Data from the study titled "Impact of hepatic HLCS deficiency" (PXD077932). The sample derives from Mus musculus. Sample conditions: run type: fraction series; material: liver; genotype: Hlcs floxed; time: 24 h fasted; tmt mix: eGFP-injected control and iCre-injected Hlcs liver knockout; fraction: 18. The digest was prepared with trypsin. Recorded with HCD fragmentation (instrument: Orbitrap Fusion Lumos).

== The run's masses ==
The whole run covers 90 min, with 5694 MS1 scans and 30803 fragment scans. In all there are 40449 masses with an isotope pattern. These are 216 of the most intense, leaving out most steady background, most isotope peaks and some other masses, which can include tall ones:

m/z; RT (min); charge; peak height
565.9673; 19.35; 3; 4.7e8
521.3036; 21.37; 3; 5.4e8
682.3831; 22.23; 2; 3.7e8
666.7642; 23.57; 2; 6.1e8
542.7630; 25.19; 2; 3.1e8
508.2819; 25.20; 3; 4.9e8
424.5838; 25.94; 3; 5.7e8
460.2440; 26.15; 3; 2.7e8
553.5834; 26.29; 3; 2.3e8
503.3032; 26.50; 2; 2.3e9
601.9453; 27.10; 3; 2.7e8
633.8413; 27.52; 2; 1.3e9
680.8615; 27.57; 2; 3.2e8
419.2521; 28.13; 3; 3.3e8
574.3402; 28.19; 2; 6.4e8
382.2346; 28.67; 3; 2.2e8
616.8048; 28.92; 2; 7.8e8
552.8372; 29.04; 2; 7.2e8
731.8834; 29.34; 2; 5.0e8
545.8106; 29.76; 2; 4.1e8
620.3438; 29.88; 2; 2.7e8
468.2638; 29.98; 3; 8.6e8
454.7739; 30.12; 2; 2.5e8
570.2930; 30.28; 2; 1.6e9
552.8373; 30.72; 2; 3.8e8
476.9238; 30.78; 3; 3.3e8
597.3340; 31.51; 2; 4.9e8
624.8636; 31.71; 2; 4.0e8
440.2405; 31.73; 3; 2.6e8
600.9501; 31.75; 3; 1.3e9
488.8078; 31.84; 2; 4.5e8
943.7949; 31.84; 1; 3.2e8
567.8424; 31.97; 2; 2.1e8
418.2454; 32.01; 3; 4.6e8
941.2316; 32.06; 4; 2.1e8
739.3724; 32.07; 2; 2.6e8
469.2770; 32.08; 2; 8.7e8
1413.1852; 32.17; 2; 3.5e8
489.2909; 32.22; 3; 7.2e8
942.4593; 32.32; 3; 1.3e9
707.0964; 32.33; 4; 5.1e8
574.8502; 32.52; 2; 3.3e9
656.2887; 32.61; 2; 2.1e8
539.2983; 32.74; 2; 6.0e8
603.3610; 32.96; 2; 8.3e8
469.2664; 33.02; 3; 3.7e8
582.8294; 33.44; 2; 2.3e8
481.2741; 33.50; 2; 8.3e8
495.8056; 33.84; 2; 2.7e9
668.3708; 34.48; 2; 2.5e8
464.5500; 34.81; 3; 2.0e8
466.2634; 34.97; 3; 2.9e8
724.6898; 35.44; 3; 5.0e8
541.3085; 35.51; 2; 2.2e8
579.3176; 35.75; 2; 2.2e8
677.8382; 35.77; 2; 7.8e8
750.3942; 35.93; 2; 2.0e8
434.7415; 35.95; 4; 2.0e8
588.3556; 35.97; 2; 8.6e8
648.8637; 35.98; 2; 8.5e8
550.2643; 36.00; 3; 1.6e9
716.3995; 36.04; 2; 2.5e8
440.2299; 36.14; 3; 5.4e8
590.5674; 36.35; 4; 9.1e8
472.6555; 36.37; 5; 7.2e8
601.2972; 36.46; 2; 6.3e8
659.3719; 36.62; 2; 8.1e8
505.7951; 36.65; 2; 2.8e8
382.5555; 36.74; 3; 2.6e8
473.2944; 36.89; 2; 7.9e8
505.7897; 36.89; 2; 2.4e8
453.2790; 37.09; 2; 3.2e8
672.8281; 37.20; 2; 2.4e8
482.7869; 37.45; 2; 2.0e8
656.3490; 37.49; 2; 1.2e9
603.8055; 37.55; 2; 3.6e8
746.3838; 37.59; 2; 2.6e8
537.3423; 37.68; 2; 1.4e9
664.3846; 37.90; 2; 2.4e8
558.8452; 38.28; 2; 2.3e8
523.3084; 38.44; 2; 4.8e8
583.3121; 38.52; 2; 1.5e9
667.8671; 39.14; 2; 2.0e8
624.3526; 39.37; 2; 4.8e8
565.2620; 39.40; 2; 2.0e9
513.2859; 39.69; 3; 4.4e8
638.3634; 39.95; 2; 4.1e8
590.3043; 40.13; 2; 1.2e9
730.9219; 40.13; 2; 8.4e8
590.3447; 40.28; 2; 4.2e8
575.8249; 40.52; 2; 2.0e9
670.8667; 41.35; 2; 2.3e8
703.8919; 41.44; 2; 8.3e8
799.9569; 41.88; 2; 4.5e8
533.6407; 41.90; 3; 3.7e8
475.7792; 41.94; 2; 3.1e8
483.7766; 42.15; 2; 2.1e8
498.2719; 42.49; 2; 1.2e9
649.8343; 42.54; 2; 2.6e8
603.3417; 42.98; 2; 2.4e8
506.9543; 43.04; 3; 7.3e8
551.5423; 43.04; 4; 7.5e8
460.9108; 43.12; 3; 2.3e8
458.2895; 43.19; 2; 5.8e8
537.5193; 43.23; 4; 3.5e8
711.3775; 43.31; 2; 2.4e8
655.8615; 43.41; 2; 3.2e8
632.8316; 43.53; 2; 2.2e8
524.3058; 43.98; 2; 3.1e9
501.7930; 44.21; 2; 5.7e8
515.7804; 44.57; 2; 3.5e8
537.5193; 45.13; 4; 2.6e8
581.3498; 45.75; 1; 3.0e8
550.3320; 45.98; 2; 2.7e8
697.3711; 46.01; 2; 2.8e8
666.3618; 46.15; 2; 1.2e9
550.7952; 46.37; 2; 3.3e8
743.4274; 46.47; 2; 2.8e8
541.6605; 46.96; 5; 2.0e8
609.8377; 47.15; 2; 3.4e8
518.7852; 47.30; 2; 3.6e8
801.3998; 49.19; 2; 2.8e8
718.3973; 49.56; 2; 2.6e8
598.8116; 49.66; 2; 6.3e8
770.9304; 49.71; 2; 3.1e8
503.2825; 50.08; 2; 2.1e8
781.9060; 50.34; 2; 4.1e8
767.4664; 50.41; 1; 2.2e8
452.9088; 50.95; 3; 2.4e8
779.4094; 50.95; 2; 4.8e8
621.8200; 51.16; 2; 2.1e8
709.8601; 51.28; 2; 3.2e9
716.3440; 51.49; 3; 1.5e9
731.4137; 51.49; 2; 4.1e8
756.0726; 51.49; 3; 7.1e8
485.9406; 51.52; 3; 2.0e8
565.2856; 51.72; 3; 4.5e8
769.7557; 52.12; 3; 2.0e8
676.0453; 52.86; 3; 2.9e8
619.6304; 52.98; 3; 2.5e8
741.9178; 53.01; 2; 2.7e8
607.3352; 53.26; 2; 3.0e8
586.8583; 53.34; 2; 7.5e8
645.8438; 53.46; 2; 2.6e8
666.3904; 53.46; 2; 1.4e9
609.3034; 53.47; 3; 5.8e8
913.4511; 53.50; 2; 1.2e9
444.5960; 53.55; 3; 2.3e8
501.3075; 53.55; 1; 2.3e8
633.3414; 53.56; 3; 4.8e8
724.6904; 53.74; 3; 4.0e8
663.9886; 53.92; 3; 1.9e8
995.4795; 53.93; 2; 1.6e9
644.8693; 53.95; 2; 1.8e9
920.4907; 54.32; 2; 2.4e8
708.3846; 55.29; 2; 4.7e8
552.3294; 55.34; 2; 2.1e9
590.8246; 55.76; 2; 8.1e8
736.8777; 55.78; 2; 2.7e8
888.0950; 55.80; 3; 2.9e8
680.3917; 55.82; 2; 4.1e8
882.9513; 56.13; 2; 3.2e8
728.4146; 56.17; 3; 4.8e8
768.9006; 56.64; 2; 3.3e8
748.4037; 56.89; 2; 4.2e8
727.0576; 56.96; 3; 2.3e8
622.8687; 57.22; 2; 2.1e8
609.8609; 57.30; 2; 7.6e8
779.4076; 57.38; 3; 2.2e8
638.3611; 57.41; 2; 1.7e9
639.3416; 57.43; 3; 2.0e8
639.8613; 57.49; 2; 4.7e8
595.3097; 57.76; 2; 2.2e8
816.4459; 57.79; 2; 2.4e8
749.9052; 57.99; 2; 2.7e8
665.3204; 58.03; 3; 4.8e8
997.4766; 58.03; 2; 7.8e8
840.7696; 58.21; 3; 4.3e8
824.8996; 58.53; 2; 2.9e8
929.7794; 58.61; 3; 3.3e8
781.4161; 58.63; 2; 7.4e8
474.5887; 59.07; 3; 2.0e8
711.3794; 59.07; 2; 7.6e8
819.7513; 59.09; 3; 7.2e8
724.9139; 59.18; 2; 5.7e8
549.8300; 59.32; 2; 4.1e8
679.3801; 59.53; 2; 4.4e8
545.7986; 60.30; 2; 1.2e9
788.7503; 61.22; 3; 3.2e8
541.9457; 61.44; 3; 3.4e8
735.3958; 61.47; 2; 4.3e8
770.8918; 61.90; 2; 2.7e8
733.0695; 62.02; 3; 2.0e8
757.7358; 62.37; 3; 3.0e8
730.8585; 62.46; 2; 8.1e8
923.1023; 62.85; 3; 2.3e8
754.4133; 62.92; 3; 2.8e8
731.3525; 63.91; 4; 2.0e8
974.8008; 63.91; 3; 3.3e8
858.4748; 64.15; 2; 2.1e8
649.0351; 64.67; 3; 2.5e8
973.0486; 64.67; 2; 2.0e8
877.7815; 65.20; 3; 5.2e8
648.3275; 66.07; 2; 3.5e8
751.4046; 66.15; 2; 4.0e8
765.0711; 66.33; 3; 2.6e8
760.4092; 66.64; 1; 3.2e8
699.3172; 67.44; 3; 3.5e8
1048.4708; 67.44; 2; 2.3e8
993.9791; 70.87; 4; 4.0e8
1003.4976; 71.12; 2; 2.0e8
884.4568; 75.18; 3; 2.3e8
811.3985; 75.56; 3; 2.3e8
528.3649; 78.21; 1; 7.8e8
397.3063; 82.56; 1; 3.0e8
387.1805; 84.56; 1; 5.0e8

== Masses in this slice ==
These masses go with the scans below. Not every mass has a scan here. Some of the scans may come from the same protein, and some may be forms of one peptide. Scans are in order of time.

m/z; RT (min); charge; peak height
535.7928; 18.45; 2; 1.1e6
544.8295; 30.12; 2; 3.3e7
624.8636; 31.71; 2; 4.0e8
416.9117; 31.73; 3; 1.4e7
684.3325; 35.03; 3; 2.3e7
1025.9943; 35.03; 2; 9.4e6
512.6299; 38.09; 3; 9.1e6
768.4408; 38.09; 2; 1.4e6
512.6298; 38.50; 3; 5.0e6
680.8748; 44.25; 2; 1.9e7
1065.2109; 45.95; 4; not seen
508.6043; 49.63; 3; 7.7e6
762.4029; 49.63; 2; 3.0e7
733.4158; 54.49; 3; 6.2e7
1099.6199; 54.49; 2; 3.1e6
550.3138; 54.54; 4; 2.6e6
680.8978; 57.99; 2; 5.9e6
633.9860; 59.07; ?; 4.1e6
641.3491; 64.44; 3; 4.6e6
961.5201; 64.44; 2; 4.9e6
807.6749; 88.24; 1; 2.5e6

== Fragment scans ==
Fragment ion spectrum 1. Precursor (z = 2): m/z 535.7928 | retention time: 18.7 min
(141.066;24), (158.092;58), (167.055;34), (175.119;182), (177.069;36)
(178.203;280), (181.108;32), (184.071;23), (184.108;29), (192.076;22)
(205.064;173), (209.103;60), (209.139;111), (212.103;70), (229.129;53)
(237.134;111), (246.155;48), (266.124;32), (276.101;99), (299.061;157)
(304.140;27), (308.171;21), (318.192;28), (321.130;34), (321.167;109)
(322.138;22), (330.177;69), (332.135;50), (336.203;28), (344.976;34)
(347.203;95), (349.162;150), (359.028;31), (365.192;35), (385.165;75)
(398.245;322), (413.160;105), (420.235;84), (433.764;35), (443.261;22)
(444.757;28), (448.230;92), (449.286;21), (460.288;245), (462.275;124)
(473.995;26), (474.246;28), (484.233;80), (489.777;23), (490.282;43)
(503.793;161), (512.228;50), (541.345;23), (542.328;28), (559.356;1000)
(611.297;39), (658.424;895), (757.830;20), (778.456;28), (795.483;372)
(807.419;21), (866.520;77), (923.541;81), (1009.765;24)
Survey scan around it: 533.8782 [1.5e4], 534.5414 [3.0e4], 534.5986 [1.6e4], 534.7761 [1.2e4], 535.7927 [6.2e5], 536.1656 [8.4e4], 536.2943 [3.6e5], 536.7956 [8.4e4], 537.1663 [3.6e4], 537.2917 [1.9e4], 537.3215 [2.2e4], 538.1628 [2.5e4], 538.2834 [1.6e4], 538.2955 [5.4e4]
Suggested sequence: M(+15.99)GAHVVLTAR
Reliability: 99%
Lower-ranked matches: none found
Fragment annotation: 175.119 = y1 +R, 246.155 = y2 +A, 347.203 = y3 +T, 460.288 = y4 +L, 559.356 = y5 +V, 658.424 = y6 +V, 795.483 = y7 +H, 398.245 = y7^2, 866.520 = y8 +A, 433.764 = y8^2, 923.541 = y9 +G, 462.275 = y9^2, 205.064 = b2 +M(+15.99)G, 276.101 = b3 +A, 413.160 = b4 +H, 512.228 = b5 +V, 611.297 = b6 +V, 158.092 = y1-17, 229.129 = y2-17, 330.177 = y3-17, 443.261 = y4-17, 541.345 = y5-18, 542.328 = y5-17, 778.456 = y7-17, 141.066 = b2-64, 212.103 = b3-64, 349.162 = b4-64, 448.230 = b5-64, 807.419 = b8-18, 177.069 = a2, 385.165 = a4, 484.233 = a5, 503.793 = precursor-64^2, 181.108 = int AH-28, 209.103 = int AH, 209.139 = int HV-28, 237.134 = int HV, 266.124 = int GAH, 308.171 = int AHV, 336.203 = int HVV, 365.192 = int GAHV, 449.286 = int HVVL

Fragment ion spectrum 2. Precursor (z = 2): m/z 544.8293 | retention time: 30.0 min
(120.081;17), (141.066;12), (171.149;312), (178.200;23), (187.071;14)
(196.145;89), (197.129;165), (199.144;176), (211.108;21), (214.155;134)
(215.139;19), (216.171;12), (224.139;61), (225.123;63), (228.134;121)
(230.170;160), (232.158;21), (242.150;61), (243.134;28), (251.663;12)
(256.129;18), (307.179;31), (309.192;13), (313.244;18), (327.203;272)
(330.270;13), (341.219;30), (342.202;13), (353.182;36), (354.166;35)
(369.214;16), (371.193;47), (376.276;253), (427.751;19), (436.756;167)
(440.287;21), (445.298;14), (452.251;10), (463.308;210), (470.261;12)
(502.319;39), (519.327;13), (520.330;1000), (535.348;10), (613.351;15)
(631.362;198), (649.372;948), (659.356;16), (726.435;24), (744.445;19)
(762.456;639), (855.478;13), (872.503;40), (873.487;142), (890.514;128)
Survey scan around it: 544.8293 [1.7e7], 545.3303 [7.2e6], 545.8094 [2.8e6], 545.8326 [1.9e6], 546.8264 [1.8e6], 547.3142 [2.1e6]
Suggested sequence: VVQLEGSK(+229.16)
Reliability: 99%
Lower-ranked matches: none found
Fragment annotation: 376.276 = y1 +K(+229.16), 463.308 = y2 +S, 520.330 = y3 +G, 649.372 = y4 +E, 762.456 = y5 +L, 890.514 = y6 +Q, 199.144 = b2 +VV, 327.203 = b3 +Q, 440.287 = b4 +L, 445.298 = y2-18, 502.319 = y3-18, 631.362 = y4-18, 744.445 = y5-18, 872.503 = y6-18, 873.487 = y6-17, 436.756 = y6-18^2, 309.192 = b3-18, 171.149 = a2, 187.071 = int EG, 214.155 = int QL-28, 215.139 = int LE-28, 225.123 = int LE-18, 228.134 = int VQ, 242.150 = int QL, 243.134 = int LE, 341.219 = int VQL, 353.182 = int QLE-18, 371.193 = int QLE, 470.261 = int VQLE, 230.170 = tag ion

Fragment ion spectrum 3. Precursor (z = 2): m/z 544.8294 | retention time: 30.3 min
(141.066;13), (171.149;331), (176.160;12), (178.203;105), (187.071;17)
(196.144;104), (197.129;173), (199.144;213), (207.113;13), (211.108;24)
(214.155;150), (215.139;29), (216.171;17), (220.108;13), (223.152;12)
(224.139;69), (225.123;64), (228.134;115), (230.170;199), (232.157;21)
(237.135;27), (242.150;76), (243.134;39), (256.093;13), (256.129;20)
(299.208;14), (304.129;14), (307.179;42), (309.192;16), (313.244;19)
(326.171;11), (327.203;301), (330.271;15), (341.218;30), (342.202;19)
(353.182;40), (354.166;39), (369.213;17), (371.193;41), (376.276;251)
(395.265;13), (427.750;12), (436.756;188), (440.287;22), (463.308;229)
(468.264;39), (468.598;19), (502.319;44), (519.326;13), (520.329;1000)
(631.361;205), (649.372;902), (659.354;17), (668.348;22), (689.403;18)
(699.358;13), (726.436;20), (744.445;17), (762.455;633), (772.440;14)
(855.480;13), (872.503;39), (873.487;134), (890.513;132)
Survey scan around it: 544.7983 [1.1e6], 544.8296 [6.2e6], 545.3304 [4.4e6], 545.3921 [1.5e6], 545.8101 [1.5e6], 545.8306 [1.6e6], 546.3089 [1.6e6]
Same precursor as scan 2 and at about the same time. The peaks in common include that scan's b3, b4, y1, y2, y3, y4, y5 and y6.
Suggested sequence: VVQLEGSK(+229.16)
Reliability: 99%
Lower-ranked matches: none found
Fragment annotation: 376.276 = y1 +K(+229.16), 463.308 = y2 +S, 520.329 = y3 +G, 649.372 = y4 +E, 762.455 = y5 +L, 890.513 = y6 +Q, 199.144 = b2 +VV, 327.203 = b3 +Q, 440.287 = b4 +L, 502.319 = y3-18, 631.361 = y4-18, 744.445 = y5-18, 872.503 = y6-18, 873.487 = y6-17, 436.756 = y6-18^2, 309.192 = b3-18, 171.149 = a2, 299.208 = a3, 187.071 = int EG, 214.155 = int QL-28, 215.139 = int LE-28, 225.123 = int LE-18, 228.134 = int VQ, 242.150 = int QL, 243.134 = int LE, 341.218 = int VQL, 353.182 = int QLE-18, 371.193 = int QLE, 230.170 = tag ion

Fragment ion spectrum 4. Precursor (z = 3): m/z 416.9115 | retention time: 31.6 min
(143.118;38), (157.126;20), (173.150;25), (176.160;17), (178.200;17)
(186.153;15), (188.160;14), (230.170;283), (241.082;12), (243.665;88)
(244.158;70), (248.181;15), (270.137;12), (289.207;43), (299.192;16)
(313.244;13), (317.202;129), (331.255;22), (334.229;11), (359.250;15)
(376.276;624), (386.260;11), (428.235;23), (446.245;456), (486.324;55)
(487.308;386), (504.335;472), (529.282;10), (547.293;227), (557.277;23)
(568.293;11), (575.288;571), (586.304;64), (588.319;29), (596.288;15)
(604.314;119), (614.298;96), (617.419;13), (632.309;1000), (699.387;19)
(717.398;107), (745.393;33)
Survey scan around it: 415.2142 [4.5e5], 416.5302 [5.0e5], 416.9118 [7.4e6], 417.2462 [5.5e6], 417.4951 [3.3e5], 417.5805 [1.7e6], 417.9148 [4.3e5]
Suggested sequence: (+229.16)-SEEGLQK(+229.16)
Reliability: 99%
Lower-ranked matches: none found
Fragment annotation: 376.276 = y1 +K(+229.16), 504.335 = y2 +Q, 617.419 = y3 +L, 317.202 = b1 +(+229.16)-S, 446.245 = b2 +E, 575.288 = b3 +E, 632.309 = b4 +G, 745.393 = b5 +L, 359.250 = y1-17, 486.324 = y2-18, 487.308 = y2-17, 244.158 = y2-17^2, 428.235 = b2-18, 557.277 = b3-18, 614.298 = b4-18, 289.207 = a1, 547.293 = a3, 604.314 = a4, 717.398 = a5, 230.170 = tag ion

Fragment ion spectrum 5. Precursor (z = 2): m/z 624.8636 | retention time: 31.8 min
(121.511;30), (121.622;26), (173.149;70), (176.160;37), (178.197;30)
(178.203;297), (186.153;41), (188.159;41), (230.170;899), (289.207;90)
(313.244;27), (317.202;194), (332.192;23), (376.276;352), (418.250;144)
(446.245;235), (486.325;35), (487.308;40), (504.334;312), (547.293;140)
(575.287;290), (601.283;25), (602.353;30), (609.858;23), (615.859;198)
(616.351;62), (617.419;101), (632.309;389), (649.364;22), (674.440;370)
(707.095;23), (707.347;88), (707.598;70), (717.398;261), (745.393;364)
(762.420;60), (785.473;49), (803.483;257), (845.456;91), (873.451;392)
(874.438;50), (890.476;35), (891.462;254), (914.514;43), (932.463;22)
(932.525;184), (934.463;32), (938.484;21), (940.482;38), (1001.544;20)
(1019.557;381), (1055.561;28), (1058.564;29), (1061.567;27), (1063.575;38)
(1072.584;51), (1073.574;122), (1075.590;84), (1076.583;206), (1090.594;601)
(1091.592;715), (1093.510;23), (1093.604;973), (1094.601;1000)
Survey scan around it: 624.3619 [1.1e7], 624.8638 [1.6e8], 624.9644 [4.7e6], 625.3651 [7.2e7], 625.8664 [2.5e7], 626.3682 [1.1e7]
Same neutral mass as scan 4, in a different charge state and at about the same time. Recurring here: scan 4's b1, b2, b3, b4, b5, y1, y2 and y3.
Suggested sequence: (+229.16)-SEEGLQK(+229.16)
Reliability: 99%
Lower-ranked matches: none found
Fragment annotation: 376.276 = y1 +K(+229.16), 504.334 = y2 +Q, 617.419 = y3 +L, 674.440 = y4 +G, 803.483 = y5 +E, 932.525 = y6 +E, 317.202 = b1 +(+229.16)-S, 446.245 = b2 +E, 575.287 = b3 +E, 632.309 = b4 +G, 745.393 = b5 +L, 873.451 = b6 +Q, 486.325 = y2-18, 487.308 = y2-17, 785.473 = y5-18, 914.514 = y6-18, 289.207 = a1, 418.250 = a2, 547.293 = a3, 717.398 = a5, 845.456 = a6, 615.859 = precursor-18^2, 616.351 = precursor-17^2, 230.170 = tag ion

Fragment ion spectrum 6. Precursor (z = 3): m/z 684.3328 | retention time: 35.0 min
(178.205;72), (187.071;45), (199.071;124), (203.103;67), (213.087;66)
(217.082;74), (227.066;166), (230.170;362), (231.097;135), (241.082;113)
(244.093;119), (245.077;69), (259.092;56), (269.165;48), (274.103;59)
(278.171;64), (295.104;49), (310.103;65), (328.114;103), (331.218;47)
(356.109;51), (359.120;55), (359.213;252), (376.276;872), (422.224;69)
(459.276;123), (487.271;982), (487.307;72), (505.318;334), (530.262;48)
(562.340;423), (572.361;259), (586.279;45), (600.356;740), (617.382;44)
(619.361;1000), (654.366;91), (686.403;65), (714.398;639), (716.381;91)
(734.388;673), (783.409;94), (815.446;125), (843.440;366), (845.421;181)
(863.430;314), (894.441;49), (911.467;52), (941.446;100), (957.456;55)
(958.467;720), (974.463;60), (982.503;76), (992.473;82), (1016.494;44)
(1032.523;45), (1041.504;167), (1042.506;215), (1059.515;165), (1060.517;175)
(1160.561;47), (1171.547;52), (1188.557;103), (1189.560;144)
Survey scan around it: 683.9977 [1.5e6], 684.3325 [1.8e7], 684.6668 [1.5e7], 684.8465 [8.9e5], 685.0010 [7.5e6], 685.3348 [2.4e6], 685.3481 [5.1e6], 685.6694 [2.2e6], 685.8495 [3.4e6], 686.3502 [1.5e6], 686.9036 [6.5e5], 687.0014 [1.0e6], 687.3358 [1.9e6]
Suggested sequence: (+229.16)-EQINEDTEEDGGEK(+229.16)
Reliability: 99%
Lower-ranked matches: none found
Fragment annotation: 376.276 = y1 +K(+229.16), 505.318 = y2 +E, 562.340 = y3 +G, 619.361 = y4 +G, 734.388 = y5 +D, 863.430 = y6 +E, 992.473 = y7 +E, 359.213 = b1 +(+229.16)-E, 487.271 = b2 +Q, 600.356 = b3 +I, 714.398 = b4 +N, 843.440 = b5 +E, 958.467 = b6 +D, 1059.515 = b7 +T, 1188.557 = b8 +E, 487.307 = y2-18, 716.381 = y5-18, 845.421 = y6-18, 974.463 = y7-18, 941.446 = b6-17, 1041.504 = b7-18, 331.218 = a1, 459.276 = a2, 572.361 = a3, 686.403 = a4, 815.446 = a5, 1160.561 = a8, 187.071 = int GE, 199.071 = int DT-18, 203.103 = int TE-28, 213.087 = int TE-18, 217.082 = int DT, 227.066 = int ED-18, 231.097 = int TE, 241.082 = int EE-18, 244.093 = int NE, 245.077 = int ED, 259.092 = int EE, 359.120 = int NED, 230.170 = tag ion, 1042.506 = b7-18 iso1, 1060.517 = b7 iso1, 1189.560 = b8 iso1

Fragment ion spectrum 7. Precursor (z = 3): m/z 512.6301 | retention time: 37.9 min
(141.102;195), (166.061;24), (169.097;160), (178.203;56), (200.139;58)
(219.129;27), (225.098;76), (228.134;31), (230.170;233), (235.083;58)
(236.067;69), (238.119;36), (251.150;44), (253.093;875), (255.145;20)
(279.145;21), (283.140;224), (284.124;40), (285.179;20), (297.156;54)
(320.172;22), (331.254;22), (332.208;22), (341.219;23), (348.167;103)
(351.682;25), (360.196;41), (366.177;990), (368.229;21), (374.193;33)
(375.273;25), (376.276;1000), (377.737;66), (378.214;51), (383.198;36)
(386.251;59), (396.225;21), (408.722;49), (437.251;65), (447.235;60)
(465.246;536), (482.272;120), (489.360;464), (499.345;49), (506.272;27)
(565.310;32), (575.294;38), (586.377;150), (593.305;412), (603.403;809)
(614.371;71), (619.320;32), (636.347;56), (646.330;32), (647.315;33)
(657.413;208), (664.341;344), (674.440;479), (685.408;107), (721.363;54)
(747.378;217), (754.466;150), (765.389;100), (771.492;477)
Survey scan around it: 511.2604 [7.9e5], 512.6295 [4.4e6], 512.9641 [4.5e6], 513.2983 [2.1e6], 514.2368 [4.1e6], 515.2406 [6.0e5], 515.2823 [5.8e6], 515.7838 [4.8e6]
Suggested sequence: DHLVQATPANLK(+229.16)
Reliability: 99%
Lower-ranked matches: none found
Fragment annotation: 376.276 = y1 +K(+229.16), 489.360 = y2 +L, 603.403 = y3 +N, 674.440 = y4 +A, 771.492 = y5 +P, 386.251 = y5^2, 253.093 = b2 +DH, 366.177 = b3 +L, 465.246 = b4 +V, 593.305 = b5 +Q, 297.156 = b5^2, 664.341 = b6 +A, 765.389 = b7 +T, 383.198 = b7^2, 586.377 = y3-17, 657.413 = y4-17, 754.466 = y5-17, 377.737 = y5-17^2, 235.083 = b2-18, 348.167 = b3-18, 447.235 = b4-18, 575.294 = b5-18, 646.330 = b6-18, 647.315 = b6-17, 747.378 = b7-18, 374.193 = b7-18^2, 225.098 = a2, 437.251 = a4, 565.310 = a5, 636.347 = a6, 141.102 = int PA-28, 169.097 = int PA, 200.139 = int VQ-28, 228.134 = int VQ, 251.150 = int HL, 283.140 = int PAN, 341.219 = int LVQ, 396.225 = int PANL, 230.170 = tag ion

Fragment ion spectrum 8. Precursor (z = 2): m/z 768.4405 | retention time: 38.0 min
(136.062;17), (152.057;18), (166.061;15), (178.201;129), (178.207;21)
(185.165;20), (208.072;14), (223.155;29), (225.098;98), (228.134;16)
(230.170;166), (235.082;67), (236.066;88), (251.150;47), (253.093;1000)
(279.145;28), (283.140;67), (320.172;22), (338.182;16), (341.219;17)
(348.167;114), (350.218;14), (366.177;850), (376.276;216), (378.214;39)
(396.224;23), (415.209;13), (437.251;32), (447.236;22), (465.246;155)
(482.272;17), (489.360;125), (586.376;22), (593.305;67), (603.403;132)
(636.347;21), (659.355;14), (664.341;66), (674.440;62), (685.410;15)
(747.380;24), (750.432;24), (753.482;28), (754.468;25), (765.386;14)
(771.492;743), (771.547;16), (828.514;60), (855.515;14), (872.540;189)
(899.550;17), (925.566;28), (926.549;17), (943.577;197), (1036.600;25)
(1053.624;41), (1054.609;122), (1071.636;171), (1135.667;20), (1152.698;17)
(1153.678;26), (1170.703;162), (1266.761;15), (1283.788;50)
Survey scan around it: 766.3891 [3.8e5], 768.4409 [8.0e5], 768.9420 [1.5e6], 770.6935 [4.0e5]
The same neutral mass as scan 7, at another charge and at about the same time. Recurring here: that scan's b5, b6, b7, y1, y2, y3, y4 and y5.
Suggested sequence: DHLVQATPANLK(+229.16)
Reliability: 99%
Lower-ranked matches: none found
Fragment annotation: 376.276 = y1 +K(+229.16), 489.360 = y2 +L, 603.403 = y3 +N, 674.440 = y4 +A, 771.492 = y5 +P, 872.540 = y6 +T, 943.577 = y7 +A, 1071.636 = y8 +Q, 1170.703 = y9 +V, 1283.788 = y10 +L, 253.093 = b2 +DH, 366.177 = b3 +L, 465.246 = b4 +V, 593.305 = b5 +Q, 664.341 = b6 +A, 765.386 = b7 +T, 586.376 = y3-17, 754.468 = y5-17, 855.515 = y6-17, 925.566 = y7-18, 926.549 = y7-17, 1053.624 = y8-18, 1054.609 = y8-17, 1152.698 = y9-18, 1153.678 = y9-17, 1266.761 = y10-17, 235.082 = b2-18, 348.167 = b3-18, 447.236 = b4-18, 747.380 = b7-18, 225.098 = a2, 338.182 = a3, 437.251 = a4, 636.347 = a6, 223.155 = int HL-28, 228.134 = int VQ, 251.150 = int HL, 283.140 = int PAN, 341.219 = int LVQ, 350.218 = int HLV, 396.224 = int PANL, 230.170 = tag ion

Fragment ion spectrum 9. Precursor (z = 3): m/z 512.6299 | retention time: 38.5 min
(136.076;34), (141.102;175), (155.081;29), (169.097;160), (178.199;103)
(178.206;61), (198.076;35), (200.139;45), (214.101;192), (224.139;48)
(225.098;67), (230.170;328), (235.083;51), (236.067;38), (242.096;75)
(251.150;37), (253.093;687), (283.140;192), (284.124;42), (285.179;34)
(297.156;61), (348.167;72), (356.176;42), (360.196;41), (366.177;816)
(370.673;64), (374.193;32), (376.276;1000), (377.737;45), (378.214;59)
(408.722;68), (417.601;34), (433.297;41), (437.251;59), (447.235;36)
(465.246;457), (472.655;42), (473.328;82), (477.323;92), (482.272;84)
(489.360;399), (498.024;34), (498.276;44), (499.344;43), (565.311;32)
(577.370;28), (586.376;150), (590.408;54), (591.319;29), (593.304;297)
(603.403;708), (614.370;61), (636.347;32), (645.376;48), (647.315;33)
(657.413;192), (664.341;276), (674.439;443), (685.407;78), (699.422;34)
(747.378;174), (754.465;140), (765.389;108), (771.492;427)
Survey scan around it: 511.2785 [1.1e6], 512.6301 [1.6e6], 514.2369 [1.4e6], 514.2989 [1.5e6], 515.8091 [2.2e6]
Same precursor as scan 7. The peaks in common include that scan's b5^2, b6, b7, y1, y2, y3, y4 and y5.
Suggested sequence: DHLVQATPANLK(+229.16)
Reliability: 99%
Lower-ranked matches: none found
Fragment annotation: 376.276 = y1 +K(+229.16), 489.360 = y2 +L, 603.403 = y3 +N, 674.439 = y4 +A, 771.492 = y5 +P, 253.093 = b2 +DH, 366.177 = b3 +L, 465.246 = b4 +V, 593.304 = b5 +Q, 297.156 = b5^2, 664.341 = b6 +A, 765.389 = b7 +T, 586.376 = y3-17, 657.413 = y4-17, 754.465 = y5-17, 377.737 = y5-17^2, 235.083 = b2-18, 348.167 = b3-18, 447.235 = b4-18, 647.315 = b6-17, 747.378 = b7-18, 374.193 = b7-18^2, 225.098 = a2, 437.251 = a4, 565.311 = a5, 636.347 = a6, 141.102 = int PA-28, 169.097 = int PA, 251.150 = int HL, 283.140 = int PAN, 230.170 = tag ion

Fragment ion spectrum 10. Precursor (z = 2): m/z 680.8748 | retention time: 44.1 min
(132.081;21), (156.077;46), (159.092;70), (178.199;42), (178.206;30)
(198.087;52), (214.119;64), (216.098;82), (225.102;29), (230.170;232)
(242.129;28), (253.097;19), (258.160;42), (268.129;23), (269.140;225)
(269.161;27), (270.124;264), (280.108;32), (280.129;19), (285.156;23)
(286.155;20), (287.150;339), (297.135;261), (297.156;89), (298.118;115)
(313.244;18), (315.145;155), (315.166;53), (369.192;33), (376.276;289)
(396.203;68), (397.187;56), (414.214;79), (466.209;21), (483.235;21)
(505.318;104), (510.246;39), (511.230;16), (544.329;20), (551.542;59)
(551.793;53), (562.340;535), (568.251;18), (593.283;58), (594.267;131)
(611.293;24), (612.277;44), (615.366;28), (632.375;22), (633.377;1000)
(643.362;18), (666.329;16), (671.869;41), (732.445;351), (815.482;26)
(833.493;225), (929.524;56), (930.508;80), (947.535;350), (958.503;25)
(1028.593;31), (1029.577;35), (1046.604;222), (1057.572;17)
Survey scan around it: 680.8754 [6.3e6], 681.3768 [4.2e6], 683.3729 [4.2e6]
Suggested sequence: QWVNTVAGEK(+229.16)
Reliability: 99%
Lower-ranked matches: none found
Fragment annotation: 376.276 = y1 +K(+229.16), 505.318 = y2 +E, 562.340 = y3 +G, 633.377 = y4 +A, 732.445 = y5 +V, 833.493 = y6 +T, 947.535 = y7 +N, 1046.604 = y8 +V, 315.145 = b2 +QW, 414.214 = b3 +V, 544.329 = y3-18, 615.366 = y4-18, 815.482 = y6-18, 929.524 = y7-18, 930.508 = y7-17, 1028.593 = y8-18, 1029.577 = y8-17, 297.135 = b2-18, 298.118 = b2-17, 396.203 = b3-18, 397.187 = b3-17, 510.246 = b4-18, 511.230 = b4-17, 611.293 = b5-18, 612.277 = b5-17, 287.150 = a2, 671.869 = precursor-18^2, 198.087 = int NT-18, 214.119 = int VN, 216.098 = int NT, 258.160 = int WV-28, 286.155 = int WV, 297.156 = int VNT-18, 315.166 = int VNT, 159.092 = Imm-W, 230.170 = tag ion

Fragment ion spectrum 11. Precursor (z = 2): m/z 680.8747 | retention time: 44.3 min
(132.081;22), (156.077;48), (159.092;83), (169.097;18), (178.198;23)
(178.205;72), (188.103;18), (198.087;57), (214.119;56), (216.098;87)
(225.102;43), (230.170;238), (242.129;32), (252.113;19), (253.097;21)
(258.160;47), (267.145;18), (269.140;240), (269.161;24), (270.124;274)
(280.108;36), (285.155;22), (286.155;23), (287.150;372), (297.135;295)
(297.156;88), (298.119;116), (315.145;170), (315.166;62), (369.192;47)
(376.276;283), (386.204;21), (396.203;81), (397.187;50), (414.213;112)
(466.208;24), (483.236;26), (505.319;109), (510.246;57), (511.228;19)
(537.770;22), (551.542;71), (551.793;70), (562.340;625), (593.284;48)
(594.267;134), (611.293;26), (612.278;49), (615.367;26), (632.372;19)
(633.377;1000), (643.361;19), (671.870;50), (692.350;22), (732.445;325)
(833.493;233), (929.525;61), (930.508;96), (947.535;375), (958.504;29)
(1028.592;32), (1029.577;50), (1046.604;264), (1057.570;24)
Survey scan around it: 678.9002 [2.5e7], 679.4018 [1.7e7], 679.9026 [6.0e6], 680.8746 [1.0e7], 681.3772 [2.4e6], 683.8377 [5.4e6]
The same precursor as scan 10 and at about the same time. Recurring here: that scan's y1, y2, y3, y4, y5, y6, y7 and y8.
Suggested sequence: QWVNTVAGEK(+229.16)
Reliability: 99%
Lower-ranked matches: none found
Fragment annotation: 376.276 = y1 +K(+229.16), 505.319 = y2 +E, 562.340 = y3 +G, 633.377 = y4 +A, 732.445 = y5 +V, 833.493 = y6 +T, 947.535 = y7 +N, 1046.604 = y8 +V, 315.145 = b2 +QW, 414.213 = b3 +V, 615.367 = y4-18, 929.525 = y7-18, 930.508 = y7-17, 1028.592 = y8-18, 1029.577 = y8-17, 297.135 = b2-18, 298.119 = b2-17, 396.203 = b3-18, 397.187 = b3-17, 510.246 = b4-18, 511.228 = b4-17, 611.293 = b5-18, 612.278 = b5-17, 287.150 = a2, 671.870 = precursor-18^2, 188.103 = int NT-28, 198.087 = int NT-18, 214.119 = int VN, 216.098 = int NT, 258.160 = int WV-28, 286.155 = int WV, 297.156 = int VNT-18, 315.166 = int VNT, 386.204 = int NTVA, 159.092 = Imm-W, 230.170 = tag ion

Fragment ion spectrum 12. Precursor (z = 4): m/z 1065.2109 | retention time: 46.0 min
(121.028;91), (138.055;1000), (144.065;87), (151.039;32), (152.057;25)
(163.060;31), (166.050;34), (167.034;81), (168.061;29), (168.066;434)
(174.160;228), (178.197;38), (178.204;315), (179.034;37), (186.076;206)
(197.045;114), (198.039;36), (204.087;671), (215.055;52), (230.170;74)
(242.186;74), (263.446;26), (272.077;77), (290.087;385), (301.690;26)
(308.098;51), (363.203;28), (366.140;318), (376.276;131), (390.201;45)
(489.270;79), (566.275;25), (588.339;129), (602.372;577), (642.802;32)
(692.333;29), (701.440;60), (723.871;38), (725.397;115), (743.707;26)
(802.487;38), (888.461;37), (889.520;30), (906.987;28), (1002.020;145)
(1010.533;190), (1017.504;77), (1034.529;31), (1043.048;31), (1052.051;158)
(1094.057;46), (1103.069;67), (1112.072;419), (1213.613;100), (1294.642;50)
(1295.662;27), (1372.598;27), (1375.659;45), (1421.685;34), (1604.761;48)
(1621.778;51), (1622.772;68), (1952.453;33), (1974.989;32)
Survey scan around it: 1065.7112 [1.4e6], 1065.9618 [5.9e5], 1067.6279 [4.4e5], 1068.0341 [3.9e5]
Suggested sequence: (+229.16)-C(+57.02)VVHYEN(+2236.76)STVPEK(+229.16) at M+1
Reliability: 90%
Lower-ranked matches: none found
Fragment annotation: 376.276 = y1 +K(+229.16), 602.372 = y3 +PE, 301.690 = y3^2, 701.440 = y4 +V, 802.487 = y5 +T, 889.520 = y6 +S, 1295.662 = y9 +YEN, 390.201 = b1 +(+229.16)-C(+57.02), 489.270 = b2 +V, 588.339 = b3 +V, 725.397 = b4 +H, 363.203 = b4^2, 888.461 = b5 +Y, 1017.504 = b6 +E, 566.275 = b7^2 +N, 138.055 = HexNAc fragment oxonium, 144.065 = HexNAc fragment oxonium, 168.066 = HexNAc-2H2O oxonium, 186.076 = HexNAc-H2O oxonium, 204.087 = HexNAc oxonium, 290.087 = NeuGc-H2O oxonium, 308.098 = NeuGc oxonium, 366.140 = HexHexNAc oxonium, 1010.533 = Y0^2, 1112.072 = Y1^2, 1213.613 = Y2^2, 1294.642 = Y3^2, 1375.659 = Y4^2, 230.170 = tag ion

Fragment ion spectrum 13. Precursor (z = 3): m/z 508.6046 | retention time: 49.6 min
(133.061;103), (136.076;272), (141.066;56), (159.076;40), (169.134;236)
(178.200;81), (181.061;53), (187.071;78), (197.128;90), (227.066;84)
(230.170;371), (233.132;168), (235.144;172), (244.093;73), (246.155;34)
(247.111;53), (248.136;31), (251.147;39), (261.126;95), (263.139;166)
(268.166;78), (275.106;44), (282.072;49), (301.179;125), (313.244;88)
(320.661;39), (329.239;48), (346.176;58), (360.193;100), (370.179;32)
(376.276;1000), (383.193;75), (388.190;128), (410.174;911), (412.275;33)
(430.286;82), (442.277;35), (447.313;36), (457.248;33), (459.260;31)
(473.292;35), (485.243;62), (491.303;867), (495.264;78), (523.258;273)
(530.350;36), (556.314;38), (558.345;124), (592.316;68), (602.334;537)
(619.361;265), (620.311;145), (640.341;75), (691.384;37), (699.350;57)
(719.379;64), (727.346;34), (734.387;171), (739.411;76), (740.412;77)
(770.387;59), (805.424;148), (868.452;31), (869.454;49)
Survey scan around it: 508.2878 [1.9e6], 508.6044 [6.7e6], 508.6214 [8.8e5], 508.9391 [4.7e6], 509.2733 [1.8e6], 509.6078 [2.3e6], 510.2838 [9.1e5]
Suggested sequence: YVM(+15.99)LPVADQDK(+229.16)
Reliability: 99%
Lower-ranked matches: none found
Fragment annotation: 376.276 = y1 +K(+229.16), 491.303 = y2 +D, 246.155 = y2^2, 619.361 = y3 +Q, 734.387 = y4 +D, 805.424 = y5 +A, 263.139 = b2 +YV, 410.174 = b3 +M(+15.99), 523.258 = b4 +L, 620.311 = b5 +P, 719.379 = b6 +V, 473.292 = y2-18, 602.334 = y3-17, 301.179 = y3-18^2, 346.176 = b3-64, 459.260 = b4-64, 556.314 = b5-64, 235.144 = a2, 495.264 = a4, 592.316 = a5, 691.384 = a6, 159.076 = int AD-28, 169.134 = int PV-28, 187.071 = int AD, 197.128 = int PV, 233.132 = int M(+15.99)L-28, 244.093 = int DQ, 247.111 = int VM(+15.99), 261.126 = int M(+15.99)L, 268.166 = int PVA, 360.193 = int VM(+15.99)L, 383.193 = int PVAD, 457.248 = int VM(+15.99)LP, 136.076 = Imm-Y, 230.170 = tag ion

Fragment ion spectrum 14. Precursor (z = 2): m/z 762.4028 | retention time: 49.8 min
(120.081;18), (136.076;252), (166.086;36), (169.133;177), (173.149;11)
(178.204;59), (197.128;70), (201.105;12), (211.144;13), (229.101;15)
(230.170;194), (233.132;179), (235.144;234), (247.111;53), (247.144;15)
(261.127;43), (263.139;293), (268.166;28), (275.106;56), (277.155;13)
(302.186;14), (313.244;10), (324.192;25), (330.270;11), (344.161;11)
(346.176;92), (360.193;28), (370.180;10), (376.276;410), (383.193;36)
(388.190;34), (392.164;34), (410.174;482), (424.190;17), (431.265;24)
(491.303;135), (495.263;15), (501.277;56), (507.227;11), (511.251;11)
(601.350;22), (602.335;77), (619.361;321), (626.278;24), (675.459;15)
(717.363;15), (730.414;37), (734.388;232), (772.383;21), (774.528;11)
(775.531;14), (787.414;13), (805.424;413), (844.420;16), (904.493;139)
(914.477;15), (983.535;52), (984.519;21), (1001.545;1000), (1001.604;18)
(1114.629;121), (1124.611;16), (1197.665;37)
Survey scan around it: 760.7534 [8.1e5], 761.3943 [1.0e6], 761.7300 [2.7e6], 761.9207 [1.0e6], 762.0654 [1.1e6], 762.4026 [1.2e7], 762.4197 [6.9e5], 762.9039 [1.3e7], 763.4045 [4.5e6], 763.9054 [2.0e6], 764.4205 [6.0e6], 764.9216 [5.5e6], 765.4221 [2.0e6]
Same neutral mass as scan 13, in a different charge state and at about the same time. The peaks in common include that scan's b2, b3, y1, y2, y3, y4 and y5.
Suggested sequence: YVM(+15.99)LPVADQDK(+229.16)
Reliability: 99%
Lower-ranked matches: none found
Fragment annotation: 376.276 = y1 +K(+229.16), 491.303 = y2 +D, 619.361 = y3 +Q, 734.388 = y4 +D, 805.424 = y5 +A, 904.493 = y6 +V, 1001.545 = y7 +P, 501.277 = y7^2, 1114.629 = y8 +L, 263.139 = b2 +YV, 410.174 = b3 +M(+15.99), 601.350 = y3-18, 602.335 = y3-17, 717.363 = y4-17, 787.414 = y5-18, 983.535 = y7-18, 984.519 = y7-17, 1197.665 = y9-64, 346.176 = b3-64, 392.164 = b3-18, 235.144 = a2, 169.133 = int PV-28, 197.128 = int PV, 211.144 = int LP, 233.132 = int M(+15.99)L-28, 247.111 = int VM(+15.99), 261.127 = int M(+15.99)L, 268.166 = int PVA, 360.193 = int VM(+15.99)L, 383.193 = int PVAD, 511.251 = int PVADQ, 626.278 = int PVADQD, 136.076 = Imm-Y, 230.170 = tag ion

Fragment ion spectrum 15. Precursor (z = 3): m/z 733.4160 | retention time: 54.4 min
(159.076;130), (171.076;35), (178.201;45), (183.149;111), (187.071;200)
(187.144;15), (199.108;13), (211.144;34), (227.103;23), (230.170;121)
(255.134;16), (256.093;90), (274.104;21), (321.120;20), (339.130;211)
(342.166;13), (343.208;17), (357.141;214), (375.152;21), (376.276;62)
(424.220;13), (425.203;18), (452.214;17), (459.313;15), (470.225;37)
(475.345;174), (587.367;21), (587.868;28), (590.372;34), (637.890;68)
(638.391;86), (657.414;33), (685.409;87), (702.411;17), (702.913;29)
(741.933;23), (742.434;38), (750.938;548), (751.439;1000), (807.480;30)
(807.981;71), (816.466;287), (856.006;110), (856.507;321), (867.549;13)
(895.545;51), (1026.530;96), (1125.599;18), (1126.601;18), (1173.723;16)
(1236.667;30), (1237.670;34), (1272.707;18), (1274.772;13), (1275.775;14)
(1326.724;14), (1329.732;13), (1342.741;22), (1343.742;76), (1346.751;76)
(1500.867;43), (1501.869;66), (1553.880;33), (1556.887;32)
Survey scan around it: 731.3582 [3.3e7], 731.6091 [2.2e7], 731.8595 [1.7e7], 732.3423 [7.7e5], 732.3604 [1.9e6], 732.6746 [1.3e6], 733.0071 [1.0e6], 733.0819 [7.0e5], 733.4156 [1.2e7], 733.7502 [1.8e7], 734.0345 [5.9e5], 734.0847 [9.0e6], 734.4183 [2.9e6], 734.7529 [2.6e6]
Suggested sequence: DASTIPIPETK(+229.16)PEDVK(+229.16)
Reliability: 99%
Lower-ranked matches: none found
Fragment annotation: 376.276 = y1 +K(+229.16), 475.345 = y2 +V, 590.372 = y3 +D, 816.466 = y5 +PE, 1173.723 = y6 +K(+229.16), 587.367 = y6^2, 1274.772 = y7 +T, 637.890 = y7^2, 702.411 = y8^2 +E, 1500.867 = y9 +P, 750.938 = y9^2, 807.480 = y10^2 +I, 856.006 = y11^2 +P, 187.071 = b2 +DA, 274.104 = b3 +S, 375.152 = b4 +T, 741.933 = y9-18^2, 256.093 = b3-18, 357.141 = b4-18, 470.225 = b5-18, 159.076 = a2, 183.149 = int IP-28, 199.108 = int PE-28, 211.144 = int IP, 227.103 = int PE, 459.313 = int TK(+229.16), 685.409 = int PETK(+229.16), 895.545 = int PIPETK(+229.16), 230.170 = tag ion, 587.868 = y6^2 iso1, 638.391 = y7^2 iso1, 742.434 = y9-18^2 iso1, 1275.775 = y7 iso1, 1501.869 = y9 iso1

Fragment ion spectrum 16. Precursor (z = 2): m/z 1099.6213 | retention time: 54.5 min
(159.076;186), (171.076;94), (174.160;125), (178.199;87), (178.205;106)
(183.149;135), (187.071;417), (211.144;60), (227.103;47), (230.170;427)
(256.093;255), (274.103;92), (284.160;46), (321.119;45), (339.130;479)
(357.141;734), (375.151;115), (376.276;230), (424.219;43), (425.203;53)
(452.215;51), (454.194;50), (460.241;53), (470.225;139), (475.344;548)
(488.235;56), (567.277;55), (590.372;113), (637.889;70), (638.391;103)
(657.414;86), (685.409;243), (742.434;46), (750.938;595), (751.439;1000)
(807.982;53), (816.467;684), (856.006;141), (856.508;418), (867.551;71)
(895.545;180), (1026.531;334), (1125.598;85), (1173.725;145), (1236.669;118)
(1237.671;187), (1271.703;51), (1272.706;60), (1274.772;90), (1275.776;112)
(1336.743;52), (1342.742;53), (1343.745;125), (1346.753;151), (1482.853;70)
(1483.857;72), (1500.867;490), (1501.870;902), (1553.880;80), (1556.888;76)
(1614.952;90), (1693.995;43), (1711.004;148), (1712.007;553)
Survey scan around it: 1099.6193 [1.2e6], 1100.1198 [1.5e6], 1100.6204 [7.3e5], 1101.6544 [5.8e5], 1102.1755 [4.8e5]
Same neutral mass as scan 15, in a different charge state and at about the same time. Shared peaks include that scan's y2, y3, y5, y6, y7, y9, y9^2 and y11^2.
Suggested sequence: DASTIPIPETK(+229.16)PEDVK(+229.16)
Reliability: 99%
Lower-ranked matches: none found
Fragment annotation: 376.276 = y1 +K(+229.16), 475.344 = y2 +V, 590.372 = y3 +D, 816.467 = y5 +PE, 1173.725 = y6 +K(+229.16), 1274.772 = y7 +T, 1500.867 = y9 +PE, 750.938 = y9^2, 1711.004 = y11 +PI, 856.006 = y11^2, 187.071 = b2 +DA, 274.103 = b3 +S, 375.151 = b4 +T, 488.235 = b5 +I, 1482.853 = y9-18, 256.093 = b3-18, 357.141 = b4-18, 470.225 = b5-18, 567.277 = b6-18, 159.076 = a2, 460.241 = a5, 183.149 = int IP-28, 211.144 = int IP, 227.103 = int PE, 685.409 = int PETK(+229.16), 895.545 = int PIPETK(+229.16), 230.170 = tag ion, 751.439 = y9^2 iso1, 1275.776 = y7 iso1, 1483.857 = y9-18 iso1

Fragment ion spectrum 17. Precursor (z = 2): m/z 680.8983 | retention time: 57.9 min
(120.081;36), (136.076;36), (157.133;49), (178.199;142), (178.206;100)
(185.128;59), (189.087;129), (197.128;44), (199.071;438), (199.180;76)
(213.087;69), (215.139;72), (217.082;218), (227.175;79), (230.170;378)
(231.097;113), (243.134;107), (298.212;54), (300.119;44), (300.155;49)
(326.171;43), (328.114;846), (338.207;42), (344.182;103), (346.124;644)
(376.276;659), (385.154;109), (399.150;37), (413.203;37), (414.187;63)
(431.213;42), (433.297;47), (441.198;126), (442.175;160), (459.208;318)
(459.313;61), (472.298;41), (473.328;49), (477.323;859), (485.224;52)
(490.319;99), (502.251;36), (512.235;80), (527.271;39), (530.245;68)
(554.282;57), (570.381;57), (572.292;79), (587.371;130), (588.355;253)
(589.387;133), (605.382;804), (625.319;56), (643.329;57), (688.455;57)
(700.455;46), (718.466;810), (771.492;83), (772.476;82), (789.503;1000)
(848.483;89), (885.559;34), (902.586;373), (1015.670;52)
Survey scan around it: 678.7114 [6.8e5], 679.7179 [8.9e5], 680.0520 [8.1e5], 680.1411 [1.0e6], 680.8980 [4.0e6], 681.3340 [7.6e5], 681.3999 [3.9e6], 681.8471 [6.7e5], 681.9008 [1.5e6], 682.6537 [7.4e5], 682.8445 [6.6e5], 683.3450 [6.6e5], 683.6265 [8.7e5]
Suggested sequence: ESELLALQTK(+229.16)
Reliability: 99%
Lower-ranked matches: none found
Fragment annotation: 376.276 = y1 +K(+229.16), 477.323 = y2 +T, 605.382 = y3 +Q, 718.466 = y4 +L, 789.503 = y5 +A, 902.586 = y6 +L, 1015.670 = y7 +L, 217.082 = b2 +ES, 346.124 = b3 +E, 459.208 = b4 +L, 572.292 = b5 +L, 643.329 = b6 +A, 459.313 = y2-18, 587.371 = y3-18, 588.355 = y3-17, 700.455 = y4-18, 771.492 = y5-18, 772.476 = y5-17, 885.559 = y6-17, 199.071 = b2-18, 328.114 = b3-18, 441.198 = b4-18, 554.282 = b5-18, 625.319 = b6-18, 189.087 = a2, 431.213 = a4, 157.133 = int LA-28, 185.128 = int LA, 199.180 = int LL-28, 215.139 = int EL-28, 227.175 = int LL, 243.134 = int EL, 298.212 = int LLA, 230.170 = tag ion

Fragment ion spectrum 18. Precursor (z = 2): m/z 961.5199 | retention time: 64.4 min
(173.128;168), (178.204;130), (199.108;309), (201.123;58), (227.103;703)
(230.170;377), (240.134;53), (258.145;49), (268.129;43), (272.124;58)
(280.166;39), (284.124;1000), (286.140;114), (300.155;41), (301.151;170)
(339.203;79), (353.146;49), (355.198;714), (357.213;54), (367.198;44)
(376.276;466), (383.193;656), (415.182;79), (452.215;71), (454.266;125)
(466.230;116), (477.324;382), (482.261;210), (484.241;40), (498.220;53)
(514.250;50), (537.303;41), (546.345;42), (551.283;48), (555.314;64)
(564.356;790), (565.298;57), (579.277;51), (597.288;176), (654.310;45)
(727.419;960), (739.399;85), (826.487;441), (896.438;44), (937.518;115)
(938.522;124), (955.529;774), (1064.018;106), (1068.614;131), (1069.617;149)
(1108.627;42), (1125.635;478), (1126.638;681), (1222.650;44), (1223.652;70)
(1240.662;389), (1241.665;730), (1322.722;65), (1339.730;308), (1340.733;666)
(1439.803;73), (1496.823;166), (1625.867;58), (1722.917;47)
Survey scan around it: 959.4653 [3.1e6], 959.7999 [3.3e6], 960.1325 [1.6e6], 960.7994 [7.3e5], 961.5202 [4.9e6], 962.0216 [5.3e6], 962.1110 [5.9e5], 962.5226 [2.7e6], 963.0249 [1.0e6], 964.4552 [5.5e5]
Suggested sequence: SLPEGVVDGIEVYSTK(+229.16)
Reliability: 99%
Lower-ranked matches: none found
Fragment annotation: 376.276 = y1 +K(+229.16), 477.324 = y2 +T, 564.356 = y3 +S, 727.419 = y4 +Y, 826.487 = y5 +V, 955.529 = y6 +E, 1068.614 = y7 +I, 1125.635 = y8 +G, 1240.662 = y9 +D, 1339.730 = y10 +V, 201.123 = b2 +SL, 484.241 = b5 +PEG, 546.345 = y3-18, 937.518 = y6-18, 1222.650 = y9-18, 280.166 = b3-18, 466.230 = b5-18, 565.298 = b6-18, 173.128 = a2, 199.108 = int PE-28, 227.103 = int PE, 268.129 = int EGV-18, 272.124 = int VDG, 284.124 = int PEG, 286.140 = int EGV, 300.155 = int GIE, 383.193 = int PEGV, 415.182 = int DGIE, 482.261 = int PEGVV, 597.288 = int PEGVVD, 230.170 = tag ion, 938.522 = y6-18 iso1, 1069.617 = y7 iso1

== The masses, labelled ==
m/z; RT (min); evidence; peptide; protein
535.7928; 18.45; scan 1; M(+15.99)GAHVVLTAR; Hsd11b1
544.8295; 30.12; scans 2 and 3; VVQLEGSK(+229.16); Pgd
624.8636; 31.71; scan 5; (+229.16)-SEEGLQK(+229.16); Hsd11b1
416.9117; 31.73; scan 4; (+229.16)-SEEGLQK(+229.16); Hsd11b1
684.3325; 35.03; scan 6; (+229.16)-EQINEDTEEDGGEK(+229.16); Hmgn5
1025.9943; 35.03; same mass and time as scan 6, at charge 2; (+229.16)-EQINEDTEEDGGEK(+229.16); Hmgn5
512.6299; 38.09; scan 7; DHLVQATPANLK(+229.16); Itih3
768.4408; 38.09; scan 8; DHLVQATPANLK(+229.16); Itih3
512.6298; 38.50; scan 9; DHLVQATPANLK(+229.16); Itih3
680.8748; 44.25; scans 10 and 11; QWVNTVAGEK(+229.16); Hp
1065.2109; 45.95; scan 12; (+229.16)-C(+57.02)VVHYEN(+2236.76)STVPEK(+229.16) at M+1; Hp
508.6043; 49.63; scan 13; YVM(+15.99)LPVADQDK(+229.16); Hp
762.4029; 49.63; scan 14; YVM(+15.99)LPVADQDK(+229.16); Hp
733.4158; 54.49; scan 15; DASTIPIPETK(+229.16)PEDVK(+229.16); Hmgn5
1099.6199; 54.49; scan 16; DASTIPIPETK(+229.16)PEDVK(+229.16); Hmgn5
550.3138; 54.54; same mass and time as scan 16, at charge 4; DASTIPIPETK(+229.16)PEDVK(+229.16); Hmgn5
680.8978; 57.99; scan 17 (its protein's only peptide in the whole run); ESELLALQTK(+229.16); Erc2 (rests on one peptide)
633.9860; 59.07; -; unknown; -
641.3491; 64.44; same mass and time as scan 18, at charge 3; SLPEGVVDGIEVYSTK(+229.16); Itih3
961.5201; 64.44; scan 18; SLPEGVVDGIEVYSTK(+229.16); Itih3
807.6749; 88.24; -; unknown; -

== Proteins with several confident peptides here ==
- Scans 1, 4 and 5: 2 peptides of 11-beta-hydroxysteroid dehydrogenase 1 (Hsd11b1, P50172). These scans cover residues 57-73 of its 292 residues.
- Scans 6, 15 and 16: 2 peptides of High mobility group nucleosome-binding domain-containing protein 5 (Hmgn5, Q9JL35). These scans cover residues 54-69 and 99-112 of its 406 residues.
- Scans 7, 8, 9 and 18: 2 peptides of Inter-alpha-trypsin inhibitor heavy chain H3 (Itih3, Q61704). These scans cover residues 34-49 and 334-345 of its 889 residues.
- Scans 10, 11, 12, 13 and 14: 3 peptides of Haptoglobin (Hp, Q61646). These scans cover residues 73-82 and 239-262 of its 347 residues.